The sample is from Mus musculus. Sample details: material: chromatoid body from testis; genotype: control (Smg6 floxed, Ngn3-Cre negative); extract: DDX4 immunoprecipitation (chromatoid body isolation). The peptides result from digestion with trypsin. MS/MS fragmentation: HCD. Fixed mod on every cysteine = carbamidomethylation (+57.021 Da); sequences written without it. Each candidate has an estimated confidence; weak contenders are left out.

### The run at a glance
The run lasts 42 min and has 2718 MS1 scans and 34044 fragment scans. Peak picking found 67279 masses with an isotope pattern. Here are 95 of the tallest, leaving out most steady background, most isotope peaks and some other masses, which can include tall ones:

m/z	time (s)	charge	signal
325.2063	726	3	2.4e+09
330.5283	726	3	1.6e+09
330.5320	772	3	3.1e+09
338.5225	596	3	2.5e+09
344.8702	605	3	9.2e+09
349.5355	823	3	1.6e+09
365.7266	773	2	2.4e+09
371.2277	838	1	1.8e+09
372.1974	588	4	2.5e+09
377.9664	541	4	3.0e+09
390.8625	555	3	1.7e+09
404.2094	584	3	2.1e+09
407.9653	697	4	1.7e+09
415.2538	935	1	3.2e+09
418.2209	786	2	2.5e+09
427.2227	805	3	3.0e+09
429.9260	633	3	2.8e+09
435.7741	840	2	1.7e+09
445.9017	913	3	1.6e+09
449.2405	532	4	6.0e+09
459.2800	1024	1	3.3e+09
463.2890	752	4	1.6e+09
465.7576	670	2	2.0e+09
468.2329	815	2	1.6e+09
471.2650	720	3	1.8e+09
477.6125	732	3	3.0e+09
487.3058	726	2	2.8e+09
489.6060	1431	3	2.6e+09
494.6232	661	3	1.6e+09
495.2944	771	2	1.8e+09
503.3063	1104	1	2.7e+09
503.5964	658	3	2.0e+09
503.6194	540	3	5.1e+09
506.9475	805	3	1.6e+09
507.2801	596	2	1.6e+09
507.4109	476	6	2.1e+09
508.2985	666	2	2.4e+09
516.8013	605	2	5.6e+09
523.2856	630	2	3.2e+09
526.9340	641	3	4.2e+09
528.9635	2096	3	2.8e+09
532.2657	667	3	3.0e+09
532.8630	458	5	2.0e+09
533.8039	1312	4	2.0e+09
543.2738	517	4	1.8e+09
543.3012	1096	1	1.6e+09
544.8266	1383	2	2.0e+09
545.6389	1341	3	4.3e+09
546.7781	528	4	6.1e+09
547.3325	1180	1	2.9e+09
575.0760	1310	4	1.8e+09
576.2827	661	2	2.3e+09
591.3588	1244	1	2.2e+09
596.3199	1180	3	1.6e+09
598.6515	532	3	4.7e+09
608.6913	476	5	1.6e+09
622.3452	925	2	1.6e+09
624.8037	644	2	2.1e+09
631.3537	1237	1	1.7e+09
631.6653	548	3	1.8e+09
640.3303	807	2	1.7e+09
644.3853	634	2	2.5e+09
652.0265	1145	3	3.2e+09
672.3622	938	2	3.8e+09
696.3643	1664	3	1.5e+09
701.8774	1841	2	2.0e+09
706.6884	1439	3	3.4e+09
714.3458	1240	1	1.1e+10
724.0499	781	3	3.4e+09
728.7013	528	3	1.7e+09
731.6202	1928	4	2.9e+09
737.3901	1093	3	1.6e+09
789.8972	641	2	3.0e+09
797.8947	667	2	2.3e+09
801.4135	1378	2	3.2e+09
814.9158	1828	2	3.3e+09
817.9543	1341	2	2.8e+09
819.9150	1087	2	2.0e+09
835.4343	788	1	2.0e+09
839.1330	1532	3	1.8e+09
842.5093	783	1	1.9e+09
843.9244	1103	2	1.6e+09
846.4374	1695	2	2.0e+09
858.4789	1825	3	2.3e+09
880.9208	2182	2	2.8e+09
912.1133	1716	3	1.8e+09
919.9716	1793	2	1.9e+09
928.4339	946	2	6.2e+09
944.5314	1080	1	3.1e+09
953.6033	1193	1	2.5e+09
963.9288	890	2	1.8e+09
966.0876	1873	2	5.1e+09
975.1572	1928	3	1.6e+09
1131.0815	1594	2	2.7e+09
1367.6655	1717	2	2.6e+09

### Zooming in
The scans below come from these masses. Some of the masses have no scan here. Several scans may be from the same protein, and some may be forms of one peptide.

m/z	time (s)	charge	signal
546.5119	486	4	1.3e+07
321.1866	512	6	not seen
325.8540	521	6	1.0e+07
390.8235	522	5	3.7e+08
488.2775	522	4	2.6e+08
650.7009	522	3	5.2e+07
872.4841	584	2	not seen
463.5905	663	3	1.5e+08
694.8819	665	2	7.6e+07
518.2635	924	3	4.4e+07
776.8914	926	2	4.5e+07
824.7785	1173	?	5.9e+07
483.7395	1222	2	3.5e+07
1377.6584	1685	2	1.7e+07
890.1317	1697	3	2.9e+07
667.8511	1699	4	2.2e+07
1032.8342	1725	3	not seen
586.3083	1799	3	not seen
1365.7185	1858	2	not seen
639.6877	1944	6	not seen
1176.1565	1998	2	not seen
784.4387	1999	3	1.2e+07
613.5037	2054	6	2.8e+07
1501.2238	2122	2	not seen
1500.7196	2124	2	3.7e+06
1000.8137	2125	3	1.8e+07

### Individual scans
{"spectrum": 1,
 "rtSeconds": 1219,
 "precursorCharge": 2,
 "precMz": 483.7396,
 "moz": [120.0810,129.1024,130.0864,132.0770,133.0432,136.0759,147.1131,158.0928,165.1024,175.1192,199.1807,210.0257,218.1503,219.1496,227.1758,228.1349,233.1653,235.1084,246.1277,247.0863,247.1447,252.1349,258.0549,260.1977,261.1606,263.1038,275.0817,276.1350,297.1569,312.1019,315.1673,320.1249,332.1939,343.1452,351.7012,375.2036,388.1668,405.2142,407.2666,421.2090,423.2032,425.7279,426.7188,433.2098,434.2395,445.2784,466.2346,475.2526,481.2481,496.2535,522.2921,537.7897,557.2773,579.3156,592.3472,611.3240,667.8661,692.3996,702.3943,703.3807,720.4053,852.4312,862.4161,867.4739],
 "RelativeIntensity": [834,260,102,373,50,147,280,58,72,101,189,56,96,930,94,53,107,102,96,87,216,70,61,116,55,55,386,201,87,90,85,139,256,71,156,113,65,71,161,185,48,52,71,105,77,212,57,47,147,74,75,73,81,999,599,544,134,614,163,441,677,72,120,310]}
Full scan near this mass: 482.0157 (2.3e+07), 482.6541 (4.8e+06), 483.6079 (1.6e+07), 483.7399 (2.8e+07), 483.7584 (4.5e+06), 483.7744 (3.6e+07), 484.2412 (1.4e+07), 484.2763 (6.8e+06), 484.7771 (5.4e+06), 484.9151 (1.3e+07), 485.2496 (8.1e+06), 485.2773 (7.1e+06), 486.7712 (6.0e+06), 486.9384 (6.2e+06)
Matched peaks: y1 +K at 147.11; y2 +L at 260.20; y3 +F at 407.27; y4 +D at 522.29; y5 +G at 579.32; y6 +I at 692.40; y7 +C at 852.43; y7²⁺ at 426.72; b2 +NC at 275.08; b3 +I at 388.17; y1-H2O at 129.10; y1-NH3 at 130.09; b2-NH3 at 258.05; a2 at 247.09; int(GDF) at 320.12; int(IGDF) at 433.21; immonium F at 120.08; immonium C(cam) at 133.04
Leading candidate: NCIGDFLK 99%
Likely co-fragmented peptide: VFQFLNAK/2 at m/z 483.77, with y2 at 218.15; b2 at 247.14; y3 at 332.19; b3 at 375.20; y4 at 445.28; y5 at 592.35; y6 at 720.41; y7 at 867.47

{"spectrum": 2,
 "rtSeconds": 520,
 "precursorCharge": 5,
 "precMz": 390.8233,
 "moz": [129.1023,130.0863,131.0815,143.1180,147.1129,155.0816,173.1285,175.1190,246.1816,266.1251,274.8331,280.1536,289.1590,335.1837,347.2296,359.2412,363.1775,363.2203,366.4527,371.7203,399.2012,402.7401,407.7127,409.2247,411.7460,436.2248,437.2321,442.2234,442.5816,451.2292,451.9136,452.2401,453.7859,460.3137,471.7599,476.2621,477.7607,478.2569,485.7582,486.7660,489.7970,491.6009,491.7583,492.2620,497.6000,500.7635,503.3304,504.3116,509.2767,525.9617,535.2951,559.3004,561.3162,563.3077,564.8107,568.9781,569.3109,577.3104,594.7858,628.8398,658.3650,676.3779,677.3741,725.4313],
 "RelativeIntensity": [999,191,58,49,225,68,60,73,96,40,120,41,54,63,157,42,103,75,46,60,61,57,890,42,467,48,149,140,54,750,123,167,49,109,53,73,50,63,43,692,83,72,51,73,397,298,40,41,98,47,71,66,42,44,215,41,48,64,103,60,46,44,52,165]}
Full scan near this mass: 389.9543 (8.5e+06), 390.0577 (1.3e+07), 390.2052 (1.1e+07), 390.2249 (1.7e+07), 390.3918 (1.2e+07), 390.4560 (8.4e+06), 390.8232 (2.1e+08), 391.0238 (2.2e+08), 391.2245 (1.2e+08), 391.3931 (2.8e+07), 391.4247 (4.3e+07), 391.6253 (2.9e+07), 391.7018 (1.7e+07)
Matched peaks: y1 +K at 147.11; y2 +V at 246.18; y3 +T at 347.23; y4 +L at 460.31; y7 +GAH at 725.43; y7²⁺ at 363.22; y8²⁺ +P at 411.75; y8³⁺ at 274.83; b7²⁺ at 407.71; b8²⁺ +S at 451.23; b9²⁺ +V at 500.76; b10²⁺ +K at 564.81; b11³⁺ +P at 409.22; b13³⁺ +GA at 451.91; b14³⁺ +H at 497.60; b15³⁺ +L at 535.30; b16³⁺ +T at 568.98; y1-H2O at 129.10; y1-NH3 at 130.09; y8-H2O²⁺ at 402.74; b7-NH3²⁺ at 399.20; b8-H2O²⁺ at 442.22; b9-H2O²⁺ at 491.76; int(PG) at 155.08; int(GAH) at 266.13; int(PGAH) at 363.18; int(PGAHL) at 476.26; int(PGAHLT) at 577.31; b16³⁺ 13C at 569.31
Leading candidate: RAVSREDSVKPGAHLTVK 99%

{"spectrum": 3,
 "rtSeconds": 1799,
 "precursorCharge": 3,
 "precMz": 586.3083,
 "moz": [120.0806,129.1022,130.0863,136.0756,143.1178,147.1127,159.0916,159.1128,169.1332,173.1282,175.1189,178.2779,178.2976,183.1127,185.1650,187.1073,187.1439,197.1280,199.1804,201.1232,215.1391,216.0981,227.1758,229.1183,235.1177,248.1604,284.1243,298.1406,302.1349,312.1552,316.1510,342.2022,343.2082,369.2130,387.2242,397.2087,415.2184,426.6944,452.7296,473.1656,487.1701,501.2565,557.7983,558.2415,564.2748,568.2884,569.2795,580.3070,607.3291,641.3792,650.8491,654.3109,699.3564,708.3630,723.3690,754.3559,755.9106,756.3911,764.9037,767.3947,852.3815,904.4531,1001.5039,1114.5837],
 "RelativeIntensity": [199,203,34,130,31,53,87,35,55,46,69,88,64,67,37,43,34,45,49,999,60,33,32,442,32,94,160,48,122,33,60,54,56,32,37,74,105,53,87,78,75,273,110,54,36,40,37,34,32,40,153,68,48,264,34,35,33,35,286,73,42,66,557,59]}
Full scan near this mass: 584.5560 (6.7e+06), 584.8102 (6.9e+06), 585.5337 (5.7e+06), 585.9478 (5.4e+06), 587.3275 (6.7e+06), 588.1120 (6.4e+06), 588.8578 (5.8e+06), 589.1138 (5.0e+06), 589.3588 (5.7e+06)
Matched peaks: y1 +K at 147.11; y2 +T at 248.16; y5 +YNE at 654.31; y6 +L at 767.39; y7 +H at 904.45; y7²⁺ at 452.73; y8 +P at 1001.50; y8²⁺ at 501.26; y9 +L at 1114.58; y9²⁺ at 557.80; y10²⁺ +V at 607.33; y11²⁺ +S at 650.85; y12²⁺ +D at 708.36; y13²⁺ +L at 764.90; b2 +DL at 229.12; b3 +L at 342.20; y1-H2O at 129.10; y1-NH3 at 130.09; y12-H2O²⁺ at 699.36; y13-NH3²⁺ at 756.39; a2 at 201.12; precursor-H2O³⁺ at 580.31; int(SV-CO) at 159.11; int(SV) at 187.11; int(LL-CO) at 199.18; int(LL) at 227.18; int(PH) at 235.12; int(DSV-H2O) at 284.12; int(LDS-H2O) at 298.14; int(DSV) at 302.13; int(LDS) at 316.15; int(LDSV) at 415.22; int(PHLYNE) at 754.36; immonium Y at 136.08
Leading candidate: DLLDSVLPHLYNETK 99%

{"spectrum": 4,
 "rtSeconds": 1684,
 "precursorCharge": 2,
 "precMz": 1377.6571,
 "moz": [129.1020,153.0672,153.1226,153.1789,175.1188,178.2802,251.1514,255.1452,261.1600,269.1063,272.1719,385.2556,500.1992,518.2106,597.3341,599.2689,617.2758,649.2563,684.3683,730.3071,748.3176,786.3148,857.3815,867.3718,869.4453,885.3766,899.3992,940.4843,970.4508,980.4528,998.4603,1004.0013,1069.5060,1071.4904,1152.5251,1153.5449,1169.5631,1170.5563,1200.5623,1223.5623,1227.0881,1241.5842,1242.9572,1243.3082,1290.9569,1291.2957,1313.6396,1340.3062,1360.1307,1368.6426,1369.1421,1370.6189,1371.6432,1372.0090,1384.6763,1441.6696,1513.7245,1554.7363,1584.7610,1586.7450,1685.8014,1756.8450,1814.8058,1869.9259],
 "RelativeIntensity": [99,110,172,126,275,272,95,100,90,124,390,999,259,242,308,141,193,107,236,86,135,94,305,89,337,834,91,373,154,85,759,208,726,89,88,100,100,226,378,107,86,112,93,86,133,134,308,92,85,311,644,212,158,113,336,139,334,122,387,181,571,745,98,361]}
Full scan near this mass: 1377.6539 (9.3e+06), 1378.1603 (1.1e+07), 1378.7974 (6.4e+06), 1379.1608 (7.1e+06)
Matched peaks: y1 +R at 175.12; y2 +P at 272.17; y3 +L at 385.26; y5 +PD at 597.33; y6 +S at 684.37; y8 +GQ at 869.45; y9 +A at 940.48; y11 +ME at 1200.56; y12 +L at 1313.64; y13 +A at 1384.68; y14 +E at 1513.72; y15 +A at 1584.76; y17 +AT at 1756.85; y18 +L at 1869.93; y19²⁺ +H at 1004.00; y22²⁺ +TVM at 1169.56; y23²⁺ +D at 1227.09; b5 at 518.21; b6 +V at 617.28; b7 +M at 748.32; b8 +H at 885.38; b9 +L at 998.46; b10 +A at 1069.51; b11 +T at 1170.56; b12 +A at 1241.58; b13 +E at 1370.62; b14 +A at 1441.67; b15 +L at 1554.74; b16 +M at 1685.80; b17 +E at 1814.81; y2-NH3 at 255.15; b5-H2O at 500.20; b6-H2O at 599.27; b7-H2O at 730.31; b8-H2O at 867.37; b9-H2O at 980.45; b11-H2O at 1152.53; b12-H2O at 1223.56; a8 at 857.38; precursor-H2O²⁺ at 1368.64; precursor-NH3²⁺ at 1369.14; int(HL) at 251.15; int(MH) at 269.11
Leading candidate: VSDDTVMHLATAEALMEAGQSPDLPR 99%

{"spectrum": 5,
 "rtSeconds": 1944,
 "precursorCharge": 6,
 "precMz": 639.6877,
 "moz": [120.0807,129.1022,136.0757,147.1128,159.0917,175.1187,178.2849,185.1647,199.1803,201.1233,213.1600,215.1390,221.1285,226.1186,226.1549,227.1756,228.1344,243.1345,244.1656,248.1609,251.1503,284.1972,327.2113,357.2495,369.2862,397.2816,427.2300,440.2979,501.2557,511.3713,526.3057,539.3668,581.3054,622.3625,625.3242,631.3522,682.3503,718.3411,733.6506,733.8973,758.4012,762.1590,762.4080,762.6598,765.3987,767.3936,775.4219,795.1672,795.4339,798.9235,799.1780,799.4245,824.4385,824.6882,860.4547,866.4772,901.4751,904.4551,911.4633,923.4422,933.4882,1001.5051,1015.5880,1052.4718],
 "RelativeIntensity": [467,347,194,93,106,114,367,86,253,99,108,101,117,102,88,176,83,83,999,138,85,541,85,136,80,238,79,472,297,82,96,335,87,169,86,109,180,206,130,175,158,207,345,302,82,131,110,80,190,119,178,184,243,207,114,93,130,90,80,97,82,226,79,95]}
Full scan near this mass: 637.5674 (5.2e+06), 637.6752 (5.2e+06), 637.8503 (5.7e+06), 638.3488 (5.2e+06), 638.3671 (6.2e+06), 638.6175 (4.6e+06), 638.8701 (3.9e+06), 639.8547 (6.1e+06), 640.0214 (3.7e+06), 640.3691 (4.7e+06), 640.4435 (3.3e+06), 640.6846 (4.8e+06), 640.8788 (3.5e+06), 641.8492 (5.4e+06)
Matched peaks: y1 +K at 147.11; y2 +T at 248.16; y6 at 767.39; y7 +H at 904.46; y8 +P at 1001.51; y8²⁺ at 501.26; b3 +RVA at 327.21; b4 +L at 440.30; b5 +V at 539.37; y1-H2O at 129.10; b2-NH3²⁺ at 120.08; b15-NH3²⁺ at 795.43; a5 at 511.37; int(VAL) at 284.20; int(NKPS) at 427.23; immonium Y at 136.08
Leading candidate: RVALVTFNSAAHNKPSLIRDLLDSVLPHLYNETK with an M+1 precursor 85%

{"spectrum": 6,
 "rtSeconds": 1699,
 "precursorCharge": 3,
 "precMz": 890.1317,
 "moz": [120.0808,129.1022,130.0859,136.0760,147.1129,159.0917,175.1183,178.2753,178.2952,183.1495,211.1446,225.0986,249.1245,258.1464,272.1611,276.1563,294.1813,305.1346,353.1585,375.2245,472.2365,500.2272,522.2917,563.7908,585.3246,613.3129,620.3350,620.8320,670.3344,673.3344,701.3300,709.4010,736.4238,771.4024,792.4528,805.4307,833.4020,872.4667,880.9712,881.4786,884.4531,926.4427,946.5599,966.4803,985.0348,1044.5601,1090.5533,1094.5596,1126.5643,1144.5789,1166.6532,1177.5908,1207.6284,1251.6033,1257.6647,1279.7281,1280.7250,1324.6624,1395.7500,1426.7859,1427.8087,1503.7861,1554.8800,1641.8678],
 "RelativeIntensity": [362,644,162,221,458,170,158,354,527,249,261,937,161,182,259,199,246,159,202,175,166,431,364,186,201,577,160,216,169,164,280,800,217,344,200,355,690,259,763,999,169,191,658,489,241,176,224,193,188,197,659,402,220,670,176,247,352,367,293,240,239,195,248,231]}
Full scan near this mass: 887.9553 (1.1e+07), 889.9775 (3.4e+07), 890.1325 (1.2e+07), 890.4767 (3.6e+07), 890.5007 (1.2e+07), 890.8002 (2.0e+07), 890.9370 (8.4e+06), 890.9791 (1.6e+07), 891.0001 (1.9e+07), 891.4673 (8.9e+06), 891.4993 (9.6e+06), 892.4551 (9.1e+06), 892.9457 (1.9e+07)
Matched peaks: y1 +K at 147.11; y4 +DFL at 522.29; y8 at 966.48; y9 +K at 1094.56; y12²⁺ +PLL at 709.40; b2 +FT at 249.12; b6 at 701.33; b8 +PQ at 926.44; b11 +PID at 1251.60; y1-H2O at 129.10; y1-NH3 at 130.09; y18-NH3²⁺ at 1044.56; a6 at 673.33; precursor-NH3³⁺ at 884.45; immonium F at 120.08
Leading candidate: FTISDHPQPIDPLLKNCIGDFLK 90%

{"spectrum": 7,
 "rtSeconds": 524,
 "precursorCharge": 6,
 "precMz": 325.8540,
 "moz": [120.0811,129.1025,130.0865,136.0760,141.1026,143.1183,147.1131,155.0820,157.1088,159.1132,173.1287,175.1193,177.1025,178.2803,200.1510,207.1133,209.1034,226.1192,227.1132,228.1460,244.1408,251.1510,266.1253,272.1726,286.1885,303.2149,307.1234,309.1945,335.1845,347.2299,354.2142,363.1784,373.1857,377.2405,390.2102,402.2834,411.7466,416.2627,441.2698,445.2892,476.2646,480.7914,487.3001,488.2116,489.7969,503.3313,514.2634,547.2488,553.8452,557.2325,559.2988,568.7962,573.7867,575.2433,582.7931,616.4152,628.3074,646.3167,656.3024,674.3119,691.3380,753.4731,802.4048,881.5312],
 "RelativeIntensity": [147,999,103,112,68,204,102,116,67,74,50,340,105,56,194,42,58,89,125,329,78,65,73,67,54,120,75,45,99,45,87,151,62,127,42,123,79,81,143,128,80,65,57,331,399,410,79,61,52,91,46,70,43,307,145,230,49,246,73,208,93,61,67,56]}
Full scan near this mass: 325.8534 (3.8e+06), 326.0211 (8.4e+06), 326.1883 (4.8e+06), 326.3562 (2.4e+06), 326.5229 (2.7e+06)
Matched peaks: none made
Leading candidate: unidentified

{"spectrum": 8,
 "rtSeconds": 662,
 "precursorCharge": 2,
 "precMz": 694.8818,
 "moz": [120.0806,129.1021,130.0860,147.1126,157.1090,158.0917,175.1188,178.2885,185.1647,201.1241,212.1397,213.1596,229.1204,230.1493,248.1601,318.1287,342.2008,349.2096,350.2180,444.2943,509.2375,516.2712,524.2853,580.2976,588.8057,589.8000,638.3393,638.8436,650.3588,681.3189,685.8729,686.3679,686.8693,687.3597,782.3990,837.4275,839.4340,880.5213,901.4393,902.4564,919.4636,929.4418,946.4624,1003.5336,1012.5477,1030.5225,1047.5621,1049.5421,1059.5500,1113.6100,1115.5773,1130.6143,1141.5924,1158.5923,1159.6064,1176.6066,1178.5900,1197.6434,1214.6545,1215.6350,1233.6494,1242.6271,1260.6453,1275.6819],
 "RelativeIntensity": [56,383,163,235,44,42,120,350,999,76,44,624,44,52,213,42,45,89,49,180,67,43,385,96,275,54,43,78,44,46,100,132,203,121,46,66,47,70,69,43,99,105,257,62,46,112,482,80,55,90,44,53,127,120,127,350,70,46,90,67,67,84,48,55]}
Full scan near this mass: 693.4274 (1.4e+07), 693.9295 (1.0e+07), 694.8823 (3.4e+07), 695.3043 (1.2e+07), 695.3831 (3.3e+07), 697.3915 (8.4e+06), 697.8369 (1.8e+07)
Matched peaks: y1 +K at 147.11; y2 +T at 248.16; y3 +T at 349.21; y4 +C at 509.24; y6 +AT at 681.32; y7 +R at 837.43; y9 +PL at 1047.56; y9²⁺ at 524.29; y10 +E at 1176.61; y10²⁺ at 588.81; y11 +V at 1275.68; y11²⁺ at 638.34; b2 +LV at 213.16; b3 +E at 342.20; b8 at 880.52; b10 +CT at 1141.59; b11 +T at 1242.63; y1-H2O at 129.10; y1-NH3 at 130.09; y2-H2O at 230.15; y9-NH3 at 1030.52; y10-H2O at 1158.59; y10-NH3²⁺ at 580.30; a2 at 185.16; a10 at 1113.61; a11 at 1214.65; precursor-H2O²⁺ at 685.87; precursor-NH3²⁺ at 686.37; int(VE-CO) at 201.12; int(VE) at 229.12; precursor-NH3²⁺ 13C at 686.87
Leading candidate: LVEPLRATCTTK 99%

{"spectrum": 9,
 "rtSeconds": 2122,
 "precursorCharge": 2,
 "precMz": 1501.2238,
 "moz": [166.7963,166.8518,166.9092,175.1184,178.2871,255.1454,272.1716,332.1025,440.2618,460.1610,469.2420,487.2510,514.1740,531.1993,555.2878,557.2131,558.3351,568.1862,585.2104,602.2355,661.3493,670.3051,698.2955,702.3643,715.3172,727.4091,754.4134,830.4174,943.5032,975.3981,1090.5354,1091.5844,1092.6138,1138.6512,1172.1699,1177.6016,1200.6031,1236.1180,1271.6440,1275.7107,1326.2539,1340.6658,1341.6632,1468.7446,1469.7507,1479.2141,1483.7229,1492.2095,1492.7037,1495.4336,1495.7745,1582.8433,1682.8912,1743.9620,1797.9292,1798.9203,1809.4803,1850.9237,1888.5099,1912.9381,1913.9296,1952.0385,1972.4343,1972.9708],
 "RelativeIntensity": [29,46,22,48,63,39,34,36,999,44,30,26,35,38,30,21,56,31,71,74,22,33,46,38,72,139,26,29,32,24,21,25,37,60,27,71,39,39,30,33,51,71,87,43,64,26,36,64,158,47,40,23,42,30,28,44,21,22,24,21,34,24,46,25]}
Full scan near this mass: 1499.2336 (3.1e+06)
Matched peaks: y1 +R at 175.12; y2 +P at 272.17; y4 +PA at 440.26; y5 +D at 555.29; y6 +F at 702.36; y7 +Q at 830.42; y8 +L at 943.50; y10 +SF at 1177.60; y11 +Y at 1340.67; y12 +K at 1468.74; y14 +TL at 1682.89; y15 +D at 1797.93; y16 +D at 1912.94; b3 +CGN at 332.10; b4 +Q at 460.16; b5 +A at 531.20; b6 +A at 602.24; b7 +I at 715.32; b9 +ME at 975.40; y2-NH3 at 255.15; b5-NH3 at 514.17; b6-NH3 at 585.21; b7-NH3 at 698.30; precursor-NH3²⁺ at 1492.21; y11 13C at 1341.66; y12 13C at 1469.75; precursor-NH3²⁺ 13C at 1492.70; y15 13C at 1798.92; y16 13C at 1913.93
Leading candidate: CGNQAAIMELDDTLKYSFLQFDPAPR with an M+1 precursor 99%

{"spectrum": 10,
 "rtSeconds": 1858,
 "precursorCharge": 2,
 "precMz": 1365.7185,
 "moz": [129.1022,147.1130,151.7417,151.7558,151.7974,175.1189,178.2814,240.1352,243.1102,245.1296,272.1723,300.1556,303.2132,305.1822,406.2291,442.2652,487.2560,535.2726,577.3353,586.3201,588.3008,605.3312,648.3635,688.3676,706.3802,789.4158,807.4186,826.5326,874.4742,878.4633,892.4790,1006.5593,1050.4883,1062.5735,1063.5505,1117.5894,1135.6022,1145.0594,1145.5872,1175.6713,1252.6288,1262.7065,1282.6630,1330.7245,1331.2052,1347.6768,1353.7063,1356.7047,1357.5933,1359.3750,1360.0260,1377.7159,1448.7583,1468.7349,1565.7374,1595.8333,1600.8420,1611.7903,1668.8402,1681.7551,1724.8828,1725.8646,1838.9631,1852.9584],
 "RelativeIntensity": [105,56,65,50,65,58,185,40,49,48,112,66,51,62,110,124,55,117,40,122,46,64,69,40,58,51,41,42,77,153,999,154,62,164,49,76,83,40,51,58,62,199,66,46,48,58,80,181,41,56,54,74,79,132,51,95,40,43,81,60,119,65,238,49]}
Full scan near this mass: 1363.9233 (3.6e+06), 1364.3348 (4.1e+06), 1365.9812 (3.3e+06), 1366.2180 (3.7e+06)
Matched peaks: y1 +K at 147.11; y3 +SA at 305.18; y4 +T at 406.23; y5 +E at 535.27; y6 +L at 648.36; y8 +PF at 892.48; y10 +GI at 1062.57; y11 +L at 1175.67; y12 +S at 1262.71; y13 +D at 1377.72; y14 +A at 1448.76; y15 +F at 1595.83; y16 +E at 1724.88; y17 +K at 1852.96; y20²⁺ +TTA at 1063.55; b4 at 442.27; b5 +Y at 605.33; b6 +T at 706.38; b7 +T at 807.42; b8 +A at 878.46; b9 +K at 1006.56; b10 +E at 1135.60; b11 +F at 1282.66; b12 +A at 1353.71; b13 +D at 1468.73; b15 +SL at 1668.84; b16 +G at 1725.86; b17 +I at 1838.96; y1-H2O at 129.10; y8-H2O at 874.47; b5-NH3 at 588.30; b6-H2O at 688.37; b7-H2O at 789.42; b10-H2O at 1117.59; a5 at 577.34; precursor-H2O²⁺ at 1356.70; int(PF) at 245.13; int(PFLE) at 487.26
Leading candidate: KVVDYTTAKEFADSLGIPFLETSAK 99%
Likely co-fragmented peptide: CTYVVLDEADRMIDMGFEPDVQK/2 at m/z 1366.13, with y5 at 586.32; y9 at 1050.49; y13 at 1565.74; b14 at 1681.76

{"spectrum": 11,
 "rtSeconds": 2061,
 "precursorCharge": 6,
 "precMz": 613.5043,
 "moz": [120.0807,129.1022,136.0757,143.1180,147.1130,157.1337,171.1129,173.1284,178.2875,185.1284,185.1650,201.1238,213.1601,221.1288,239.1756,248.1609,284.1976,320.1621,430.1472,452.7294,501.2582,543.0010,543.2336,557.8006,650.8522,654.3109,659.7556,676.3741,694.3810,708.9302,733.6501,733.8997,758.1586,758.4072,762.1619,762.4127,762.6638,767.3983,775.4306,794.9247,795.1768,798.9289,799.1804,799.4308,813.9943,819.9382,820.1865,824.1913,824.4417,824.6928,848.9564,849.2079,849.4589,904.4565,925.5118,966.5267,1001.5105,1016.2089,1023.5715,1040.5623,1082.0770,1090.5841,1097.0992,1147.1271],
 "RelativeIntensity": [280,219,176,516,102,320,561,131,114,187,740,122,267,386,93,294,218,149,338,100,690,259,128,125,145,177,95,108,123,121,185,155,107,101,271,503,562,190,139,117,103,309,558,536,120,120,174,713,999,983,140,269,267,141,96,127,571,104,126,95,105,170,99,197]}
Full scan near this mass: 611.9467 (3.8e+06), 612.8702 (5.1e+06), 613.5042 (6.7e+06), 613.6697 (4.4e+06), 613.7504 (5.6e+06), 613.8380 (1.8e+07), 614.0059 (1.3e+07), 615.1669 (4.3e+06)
Against scan 3, the neutral mass is about 1919.08 Da heavier. Recurring here: that scan's y5, y6, y7, y7²⁺, y8, y8²⁺, y9²⁺ and y11²⁺.
Matched peaks: y1 +K at 147.11; y2 +T at 248.16; y5 +YNE at 654.31; y6 +L at 767.40; y7 +H at 904.46; y7²⁺ at 452.73; y8 +P at 1001.51; y8²⁺ at 501.26; y9²⁺ +L at 557.80; y11²⁺ +SV at 650.85; b2 +VA at 171.11; b3 +L at 284.20; y1-H2O at 129.10; a2 at 143.12; immonium F at 120.08; immonium Y at 136.08
Leading candidate: VALVTFNSAAHNKPSLIRDLLDSVLPHLYNETK 90%

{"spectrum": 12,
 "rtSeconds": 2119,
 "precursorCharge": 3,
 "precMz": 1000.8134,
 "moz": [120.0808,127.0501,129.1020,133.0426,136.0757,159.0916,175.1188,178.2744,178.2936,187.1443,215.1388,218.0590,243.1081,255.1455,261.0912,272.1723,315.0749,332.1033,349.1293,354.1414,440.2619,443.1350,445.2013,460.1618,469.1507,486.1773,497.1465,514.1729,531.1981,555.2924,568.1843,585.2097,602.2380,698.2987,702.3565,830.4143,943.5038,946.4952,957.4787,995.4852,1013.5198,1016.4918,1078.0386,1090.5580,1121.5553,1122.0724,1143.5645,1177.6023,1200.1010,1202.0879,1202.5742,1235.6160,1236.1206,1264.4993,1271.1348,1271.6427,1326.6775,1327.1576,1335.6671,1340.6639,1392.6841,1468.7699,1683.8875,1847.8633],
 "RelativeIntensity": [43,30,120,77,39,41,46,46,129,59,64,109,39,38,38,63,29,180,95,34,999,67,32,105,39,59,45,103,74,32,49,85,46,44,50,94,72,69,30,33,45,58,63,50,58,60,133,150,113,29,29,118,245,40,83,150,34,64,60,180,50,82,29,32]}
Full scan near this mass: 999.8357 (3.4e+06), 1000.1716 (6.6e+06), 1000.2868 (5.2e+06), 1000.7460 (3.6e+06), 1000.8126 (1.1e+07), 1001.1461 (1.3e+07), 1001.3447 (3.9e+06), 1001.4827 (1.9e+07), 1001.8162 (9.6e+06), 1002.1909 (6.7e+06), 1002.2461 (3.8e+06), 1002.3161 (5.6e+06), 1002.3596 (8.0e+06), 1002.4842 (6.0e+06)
Matched peaks: y1 +R at 175.12; y2 +P at 272.17; y4 +PA at 440.26; y5 +D at 555.29; y6 +F at 702.36; y7 +Q at 830.41; y8 +L at 943.50; y9 +F at 1090.56; y10 +S at 1177.60; y11 +Y at 1340.66; y12 +K at 1468.77; y17²⁺ at 1013.52; y18²⁺ +E at 1078.04; y19²⁺ +M at 1143.56; y20²⁺ +I at 1200.10; y21²⁺ +A at 1235.62; y22²⁺ +A at 1271.13; b2 +CG at 218.06; b3 +N at 332.10; b4 +Q at 460.16; b5 +A at 531.20; b6 +A at 602.24; y2-NH3 at 255.15; b3-NH3 at 315.07; b4-NH3 at 443.14; b5-NH3 at 514.17; b6-NH3 at 585.21; b7-NH3 at 698.30; a1 at 133.04; int(TL-CO) at 187.14; int(TL) at 215.14; int(NQ) at 243.11; int(ME) at 261.09; immonium F at 120.08; immonium Y at 136.08; y21²⁺ 13C at 1236.12; y22²⁺ 13C at 1271.64
Leading candidate: CGNQAAIMELDDTLKYSFLQFDPAPR 99%

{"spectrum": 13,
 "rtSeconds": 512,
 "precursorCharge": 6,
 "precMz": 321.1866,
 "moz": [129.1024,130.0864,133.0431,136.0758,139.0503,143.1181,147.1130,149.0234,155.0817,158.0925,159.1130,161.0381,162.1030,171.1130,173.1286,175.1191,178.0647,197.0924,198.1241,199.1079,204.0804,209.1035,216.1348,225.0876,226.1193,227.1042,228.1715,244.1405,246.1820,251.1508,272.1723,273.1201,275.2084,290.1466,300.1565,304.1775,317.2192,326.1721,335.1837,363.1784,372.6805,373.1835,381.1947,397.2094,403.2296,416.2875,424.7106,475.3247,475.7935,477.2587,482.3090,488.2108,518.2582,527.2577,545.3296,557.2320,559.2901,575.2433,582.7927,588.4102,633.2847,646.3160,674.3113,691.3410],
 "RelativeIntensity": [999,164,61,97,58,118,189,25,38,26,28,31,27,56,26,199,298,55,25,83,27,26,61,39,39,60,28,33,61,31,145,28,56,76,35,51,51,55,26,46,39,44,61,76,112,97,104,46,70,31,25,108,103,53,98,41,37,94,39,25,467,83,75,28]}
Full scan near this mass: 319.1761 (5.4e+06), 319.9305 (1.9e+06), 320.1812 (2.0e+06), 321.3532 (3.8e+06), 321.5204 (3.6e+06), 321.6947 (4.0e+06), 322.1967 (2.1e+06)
Matched peaks: y1 +K at 147.11; y2 +K at 275.21; y4 +TV at 475.32; y4³⁺ at 159.11; y5 +L at 588.41; y9²⁺ at 475.79; b2 +AV at 171.11; y1-H2O at 129.10; y1-NH3 at 130.09; a2 at 143.12
Leading candidate: AVSREDSVKPGAHLTVKK 90%

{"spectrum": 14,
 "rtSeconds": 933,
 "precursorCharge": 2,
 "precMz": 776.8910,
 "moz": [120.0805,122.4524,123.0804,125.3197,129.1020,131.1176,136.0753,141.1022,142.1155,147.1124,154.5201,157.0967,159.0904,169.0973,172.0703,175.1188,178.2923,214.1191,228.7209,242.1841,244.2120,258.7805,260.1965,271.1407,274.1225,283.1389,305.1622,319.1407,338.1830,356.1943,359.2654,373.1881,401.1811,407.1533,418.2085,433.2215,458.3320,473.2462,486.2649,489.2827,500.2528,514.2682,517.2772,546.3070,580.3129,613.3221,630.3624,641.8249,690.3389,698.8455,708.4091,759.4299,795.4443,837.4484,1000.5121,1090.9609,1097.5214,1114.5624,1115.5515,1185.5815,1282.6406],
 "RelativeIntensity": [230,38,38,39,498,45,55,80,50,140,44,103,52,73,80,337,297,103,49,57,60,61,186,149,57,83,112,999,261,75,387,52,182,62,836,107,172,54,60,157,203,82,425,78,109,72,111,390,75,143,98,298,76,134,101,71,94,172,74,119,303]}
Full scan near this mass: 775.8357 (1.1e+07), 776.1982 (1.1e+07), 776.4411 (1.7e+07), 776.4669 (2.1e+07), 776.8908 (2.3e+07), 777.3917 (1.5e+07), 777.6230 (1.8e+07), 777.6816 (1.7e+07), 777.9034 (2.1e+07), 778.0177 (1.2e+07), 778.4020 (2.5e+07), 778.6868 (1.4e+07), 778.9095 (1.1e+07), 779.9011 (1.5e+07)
Matched peaks: y1 +R at 175.12; y2 +Y at 338.18; y4 +LE at 580.31; y5 +K at 708.41; y6 +E at 837.45; y7 +Y at 1000.51; y8 +N at 1114.56; y9 +A at 1185.58; y10 +P at 1282.64; y10²⁺ at 641.82; y11²⁺ +N at 698.85; b2 +GV at 157.10; b3 +N at 271.14; y8-NH3 at 1097.52; y11-NH3²⁺ at 690.34; a2 at 129.10; int(NPA) at 283.14; immonium Y at 136.08
Leading candidate: GVNPANYEKLEYR 99%

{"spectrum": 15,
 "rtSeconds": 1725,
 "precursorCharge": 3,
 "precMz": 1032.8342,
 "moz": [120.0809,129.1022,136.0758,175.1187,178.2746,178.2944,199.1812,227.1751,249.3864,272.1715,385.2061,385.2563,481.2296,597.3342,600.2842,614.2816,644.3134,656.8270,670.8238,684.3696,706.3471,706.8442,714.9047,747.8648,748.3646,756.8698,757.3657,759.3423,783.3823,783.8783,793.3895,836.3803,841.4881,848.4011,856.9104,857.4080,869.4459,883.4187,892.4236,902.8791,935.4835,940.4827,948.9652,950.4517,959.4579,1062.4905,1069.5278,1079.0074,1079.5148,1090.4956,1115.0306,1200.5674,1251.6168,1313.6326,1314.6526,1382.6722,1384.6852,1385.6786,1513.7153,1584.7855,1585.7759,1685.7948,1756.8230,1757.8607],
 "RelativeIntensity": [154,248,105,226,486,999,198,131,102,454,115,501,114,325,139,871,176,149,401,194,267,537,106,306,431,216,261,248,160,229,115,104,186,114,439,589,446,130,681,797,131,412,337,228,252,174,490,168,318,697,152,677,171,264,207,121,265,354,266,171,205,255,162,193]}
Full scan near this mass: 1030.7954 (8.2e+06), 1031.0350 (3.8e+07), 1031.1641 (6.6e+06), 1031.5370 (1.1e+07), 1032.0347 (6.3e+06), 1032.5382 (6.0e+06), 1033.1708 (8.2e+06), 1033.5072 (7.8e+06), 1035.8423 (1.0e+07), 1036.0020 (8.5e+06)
Relative to scan 4, the neutral mass is about 342.18 Da heavier. The peaks in common include that scan's y3, y5, y6, y8, y9, y11, y13 and y14. Shifted by that mass: that scan's b6 to 959.46 (b8 here), b7 to 1090.50 (b9 here).
Matched peaks: y1 +R at 175.12; y2 +P at 272.17; y3 +L at 385.26; y5 +PD at 597.33; y6 +S at 684.37; y8 +GQ at 869.45; y9 +A at 940.48; y10 +E at 1069.53; y11 +M at 1200.57; y13 +AL at 1384.69; y14 +E at 1513.72; y14²⁺ at 757.37; b5 at 644.31; b6 +D at 759.34; b8 +TV at 959.46; b9 +M at 1090.50; b10²⁺ +H at 614.28; b11²⁺ +L at 670.82; b12²⁺ +A at 706.35; b13²⁺ +T at 756.87; b15²⁺ +AE at 856.91; b16²⁺ +A at 892.42; b17²⁺ +L at 948.97; b19²⁺ +ME at 1079.01; b13-H2O²⁺ at 747.86; b14-H2O²⁺ at 783.38; b14-NH3²⁺ at 783.88; b15-NH3²⁺ at 848.40; b16-H2O²⁺ at 883.42; int(AEAL) at 385.21; b13-H2O²⁺ 13C at 748.36; b15²⁺ 13C at 857.41; b19²⁺ 13C at 1079.51; y13 13C at 1385.68
Leading candidate: WRVSDDTVMHLATAEALMEAGQSPDLPR 99%

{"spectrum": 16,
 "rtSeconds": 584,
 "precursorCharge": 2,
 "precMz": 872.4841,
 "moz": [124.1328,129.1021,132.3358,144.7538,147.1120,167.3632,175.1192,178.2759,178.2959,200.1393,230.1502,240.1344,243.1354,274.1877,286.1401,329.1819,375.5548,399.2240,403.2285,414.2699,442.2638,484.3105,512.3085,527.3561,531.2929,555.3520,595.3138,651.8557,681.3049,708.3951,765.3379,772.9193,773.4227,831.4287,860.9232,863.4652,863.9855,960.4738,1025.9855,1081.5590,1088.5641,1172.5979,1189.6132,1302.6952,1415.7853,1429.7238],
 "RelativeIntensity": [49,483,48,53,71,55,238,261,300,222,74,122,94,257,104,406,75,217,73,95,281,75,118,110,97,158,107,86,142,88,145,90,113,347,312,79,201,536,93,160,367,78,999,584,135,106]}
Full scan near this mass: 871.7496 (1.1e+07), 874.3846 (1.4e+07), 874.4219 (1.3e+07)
Matched peaks: y1 +R at 175.12; y2 +V at 274.19; y3 +E at 403.23; y4 +Q at 531.29; y7 +SNV at 831.43; y8 +E at 960.47; y9 +K at 1088.56; y10 +T at 1189.61; y10²⁺ at 595.31; y11 +L at 1302.70; y11²⁺ at 651.86; y12 +I at 1415.79; y12²⁺ at 708.40; y13²⁺ +E at 772.92; b2 +AK at 200.14; b3 +E at 329.18; b4 +I at 442.26; b5 +L at 555.35; y10-NH3 at 1172.60; a4 at 414.27; a5 at 527.36; precursor-H2O²⁺ at 863.47; precursor-NH3²⁺ at 863.99; int(TK) at 230.15; int(EI) at 243.14; int(KEIL) at 484.31; y13²⁺ 13C at 773.42
Leading candidate: AKEILTKESNVQEVR 99%

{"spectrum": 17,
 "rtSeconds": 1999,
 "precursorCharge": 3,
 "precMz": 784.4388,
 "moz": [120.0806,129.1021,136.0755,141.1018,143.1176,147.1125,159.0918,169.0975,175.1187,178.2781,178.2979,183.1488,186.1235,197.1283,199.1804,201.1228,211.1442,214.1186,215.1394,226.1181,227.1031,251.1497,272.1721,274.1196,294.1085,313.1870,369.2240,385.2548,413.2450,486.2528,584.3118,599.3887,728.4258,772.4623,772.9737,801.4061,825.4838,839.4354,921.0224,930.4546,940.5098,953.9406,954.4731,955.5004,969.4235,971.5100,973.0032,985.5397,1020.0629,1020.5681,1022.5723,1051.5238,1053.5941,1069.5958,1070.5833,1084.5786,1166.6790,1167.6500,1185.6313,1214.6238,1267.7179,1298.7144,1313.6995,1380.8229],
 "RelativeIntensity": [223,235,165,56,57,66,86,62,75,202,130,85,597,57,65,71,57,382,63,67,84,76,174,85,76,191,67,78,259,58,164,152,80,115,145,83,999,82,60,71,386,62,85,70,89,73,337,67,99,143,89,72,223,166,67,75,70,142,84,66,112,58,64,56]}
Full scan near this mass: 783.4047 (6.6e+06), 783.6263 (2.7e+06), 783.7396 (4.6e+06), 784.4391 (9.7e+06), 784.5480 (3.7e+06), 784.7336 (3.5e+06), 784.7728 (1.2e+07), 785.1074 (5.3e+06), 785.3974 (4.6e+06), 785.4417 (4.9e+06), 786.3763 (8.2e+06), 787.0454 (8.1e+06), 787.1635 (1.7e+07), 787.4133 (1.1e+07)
Matched peaks: y1 +R at 175.12; y2 +P at 272.17; y3 +L at 385.25; y5 +TL at 599.39; y6 +E at 728.43; y7 +P at 825.48; y7²⁺ at 413.25; y8 +D at 940.51; y9 +I at 1053.59; y10 +L at 1166.68; y11 +T at 1267.72; y12 +L at 1380.82; y18²⁺ at 1020.06; y19²⁺ +V at 1069.60; b2 +NV at 214.12; b3 +V at 313.19; b9²⁺ at 486.25; b10 +L at 1084.58; b11 +T at 1185.63; b12 +L at 1298.71; b9-NH3 at 954.47; b11-H2O²⁺ at 584.31; a2 at 186.12; int(LP-CO) at 183.15; int(LT-H2O) at 197.13; int(LP) at 211.14; int(LT) at 215.14; int(PE) at 227.10; int(CL) at 274.12; y18²⁺ 13C at 1020.57
Leading candidate: NVVAECLGKLTLIDPETLLPR 99%

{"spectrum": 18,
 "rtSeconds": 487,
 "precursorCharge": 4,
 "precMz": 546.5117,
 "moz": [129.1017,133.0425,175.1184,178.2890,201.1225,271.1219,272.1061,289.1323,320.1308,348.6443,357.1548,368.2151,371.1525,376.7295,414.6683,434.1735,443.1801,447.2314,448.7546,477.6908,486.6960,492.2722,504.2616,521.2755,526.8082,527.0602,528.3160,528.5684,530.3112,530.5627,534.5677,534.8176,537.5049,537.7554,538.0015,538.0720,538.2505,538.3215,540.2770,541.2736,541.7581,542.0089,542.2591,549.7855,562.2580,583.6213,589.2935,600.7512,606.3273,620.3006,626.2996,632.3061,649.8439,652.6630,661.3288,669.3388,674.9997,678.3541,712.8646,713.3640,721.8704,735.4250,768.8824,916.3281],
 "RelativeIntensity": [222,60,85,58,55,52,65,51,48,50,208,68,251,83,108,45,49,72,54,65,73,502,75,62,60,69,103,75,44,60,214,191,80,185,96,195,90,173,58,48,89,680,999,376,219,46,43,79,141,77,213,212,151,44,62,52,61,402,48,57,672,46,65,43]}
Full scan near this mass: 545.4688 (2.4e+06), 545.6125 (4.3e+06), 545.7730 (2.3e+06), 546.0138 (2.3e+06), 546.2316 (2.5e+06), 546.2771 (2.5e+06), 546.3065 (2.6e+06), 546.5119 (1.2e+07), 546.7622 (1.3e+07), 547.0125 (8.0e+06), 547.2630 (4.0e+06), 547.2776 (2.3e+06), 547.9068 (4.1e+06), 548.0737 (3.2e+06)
Matched peaks: y1 +R at 175.12; y6²⁺ at 376.73; y8²⁺ +GS at 448.75; y9²⁺ +S at 492.27; y10²⁺ +D at 549.79; y11²⁺ +I at 606.33; y12²⁺ +S at 649.84; y13²⁺ +G at 678.35; y14²⁺ +S at 721.87; y17³⁺ +EGH at 589.29; y18³⁺ +E at 632.31; y19³⁺ +K at 675.00; b2 +CK at 289.13; b6²⁺ at 371.15; b7²⁺ +S at 414.67; b8²⁺ +G at 443.18; b9²⁺ +S at 486.70; b11²⁺ +ID at 600.75; y6-NH3 at 735.43; y6-NH3²⁺ at 368.22; y10-NH3²⁺ at 541.27; y14-H2O²⁺ at 712.86; y14-NH3²⁺ at 713.36; b2-H2O at 271.12; b2-NH3 at 272.11; b8-H2O²⁺ at 434.17; b9-H2O²⁺ at 477.69; a1 at 133.04; precursor-H2O⁴⁺ at 542.01; precursor-NH3⁴⁺ at 542.26; int(SI) at 201.12
Leading candidate: CKEEGHSGSIDSGSPPVQRR 99%

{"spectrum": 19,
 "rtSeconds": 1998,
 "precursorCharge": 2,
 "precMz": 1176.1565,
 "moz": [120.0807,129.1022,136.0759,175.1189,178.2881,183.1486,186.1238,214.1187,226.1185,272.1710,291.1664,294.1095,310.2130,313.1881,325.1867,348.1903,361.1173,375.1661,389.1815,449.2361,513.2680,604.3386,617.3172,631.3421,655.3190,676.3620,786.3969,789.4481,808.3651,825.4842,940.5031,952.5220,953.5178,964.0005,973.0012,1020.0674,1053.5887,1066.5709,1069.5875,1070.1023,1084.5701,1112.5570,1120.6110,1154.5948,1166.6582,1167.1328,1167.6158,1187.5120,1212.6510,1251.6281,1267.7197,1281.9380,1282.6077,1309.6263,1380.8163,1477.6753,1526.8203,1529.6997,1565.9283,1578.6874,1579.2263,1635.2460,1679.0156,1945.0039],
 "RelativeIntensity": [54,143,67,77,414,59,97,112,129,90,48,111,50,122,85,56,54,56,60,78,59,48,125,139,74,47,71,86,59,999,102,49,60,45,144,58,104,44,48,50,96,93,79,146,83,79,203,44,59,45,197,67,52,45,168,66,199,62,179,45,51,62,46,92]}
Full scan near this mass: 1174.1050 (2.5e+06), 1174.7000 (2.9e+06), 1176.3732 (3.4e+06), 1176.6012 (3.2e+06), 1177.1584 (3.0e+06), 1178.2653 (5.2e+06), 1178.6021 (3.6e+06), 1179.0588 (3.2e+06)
Same neutral mass as scan 17, at another charge and at about the same time. Recurring here: that scan's y7, y8, y9, y10, y11, y12, y18²⁺ and y19²⁺.
Matched peaks: y1 +R at 175.12; y2 +P at 272.17; y7 at 825.48; y8 +D at 940.50; y9 +I at 1053.59; y10 +L at 1166.66; y11 +T at 1267.72; y12 +L at 1380.82; y14 +GK at 1565.93; y15 +L at 1679.02; y18²⁺ +AEC at 1020.07; y19²⁺ +V at 1069.59; b2 +NV at 214.12; b3 +V at 313.19; b5 +AE at 513.27; b7 +CL at 786.40; b10 +GKL at 1084.57; b14 at 1526.82; b10-H2O at 1066.57; b11-H2O at 1167.62; a2 at 186.12; precursor-H2O²⁺ at 1167.13; int(AEC) at 361.12
Leading candidate: NVVAECLGKLTLIDPETLLPR 99%

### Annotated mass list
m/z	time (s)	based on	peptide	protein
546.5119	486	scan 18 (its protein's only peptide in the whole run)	CKEEGHSGSIDSGSPPVQRR	Adam6a (rests on one peptide)
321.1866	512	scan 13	AVSREDSVKPGAHLTVKK	Hnrnpa3
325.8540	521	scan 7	unassigned	-
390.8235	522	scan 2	RAVSREDSVKPGAHLTVK	Hnrnpa3
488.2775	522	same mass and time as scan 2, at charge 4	RAVSREDSVKPGAHLTVK	Hnrnpa3
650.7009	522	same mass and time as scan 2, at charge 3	RAVSREDSVKPGAHLTVK	Hnrnpa3
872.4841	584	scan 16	AKEILTKESNVQEVR	Ppp2cb (or a close relative)
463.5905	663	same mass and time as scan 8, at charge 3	LVEPLRATCTTK	Cand1
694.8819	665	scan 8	LVEPLRATCTTK	Cand1
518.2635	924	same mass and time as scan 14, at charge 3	GVNPANYEKLEYR	Adprh
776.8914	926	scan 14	GVNPANYEKLEYR	Adprh
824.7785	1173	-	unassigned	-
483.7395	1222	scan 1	NCIGDFLK	Cand1
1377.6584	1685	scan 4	VSDDTVMHLATAEALMEAGQSPDLPR	Adprh
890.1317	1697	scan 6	FTISDHPQPIDPLLKNCIGDFLK	Cand1
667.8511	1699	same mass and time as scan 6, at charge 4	FTISDHPQPIDPLLKNCIGDFLK	Cand1
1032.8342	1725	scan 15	WRVSDDTVMHLATAEALMEAGQSPDLPR	Adprh
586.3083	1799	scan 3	DLLDSVLPHLYNETK	Cand1
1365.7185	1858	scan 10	KVVDYTTAKEFADSLGIPFLETSAK	Rab1a
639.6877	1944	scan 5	RVALVTFNSAAHNKPSLIRDLLDSVLPHLYNETK with an M+1 precursor	Cand1
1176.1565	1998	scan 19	NVVAECLGKLTLIDPETLLPR	Cand1
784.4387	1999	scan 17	NVVAECLGKLTLIDPETLLPR	Cand1
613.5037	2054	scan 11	VALVTFNSAAHNKPSLIRDLLDSVLPHLYNETK	Cand1
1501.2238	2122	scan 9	CGNQAAIMELDDTLKYSFLQFDPAPR with an M+1 precursor	Ppp2cb (or a close relative)
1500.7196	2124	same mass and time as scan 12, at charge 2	CGNQAAIMELDDTLKYSFLQFDPAPR	Ppp2cb (or a close relative)
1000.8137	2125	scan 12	CGNQAAIMELDDTLKYSFLQFDPAPR	Ppp2cb (or a close relative)

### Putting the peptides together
- Scans 1, 3, 5, 6, 8, 11, 17 and 19: 7 peptides of Cullin-associated NEDD8-dissociated protein 1 (Cand1, Q6ZQ38). These scans cover residues 949-969, 991-1013, 1024-1057 and 1145-1156 of its 1230 residues.
- Scans 2 and 13: 2 peptides of Heterogeneous nuclear ribonucleoprotein A3 (Hnrnpa3, Q8BG05). These scans cover residues 109-127 of its 379 residues.
- Scans 4, 14 and 15: 3 peptides of ADP-ribosylhydrolase ARH1 (Adprh, P54923). These scans cover residues 56-83 and 327-339 of its 362 residues.
- Scans 9, 12 and 16: 2 peptides of Serine/threonine-protein phosphatase 2A catalytic subunit beta isoform (Ppp2cb, P62715). These scans cover residues 35-49 and 269-294 of its 309 residues. Each could also come from a close relative.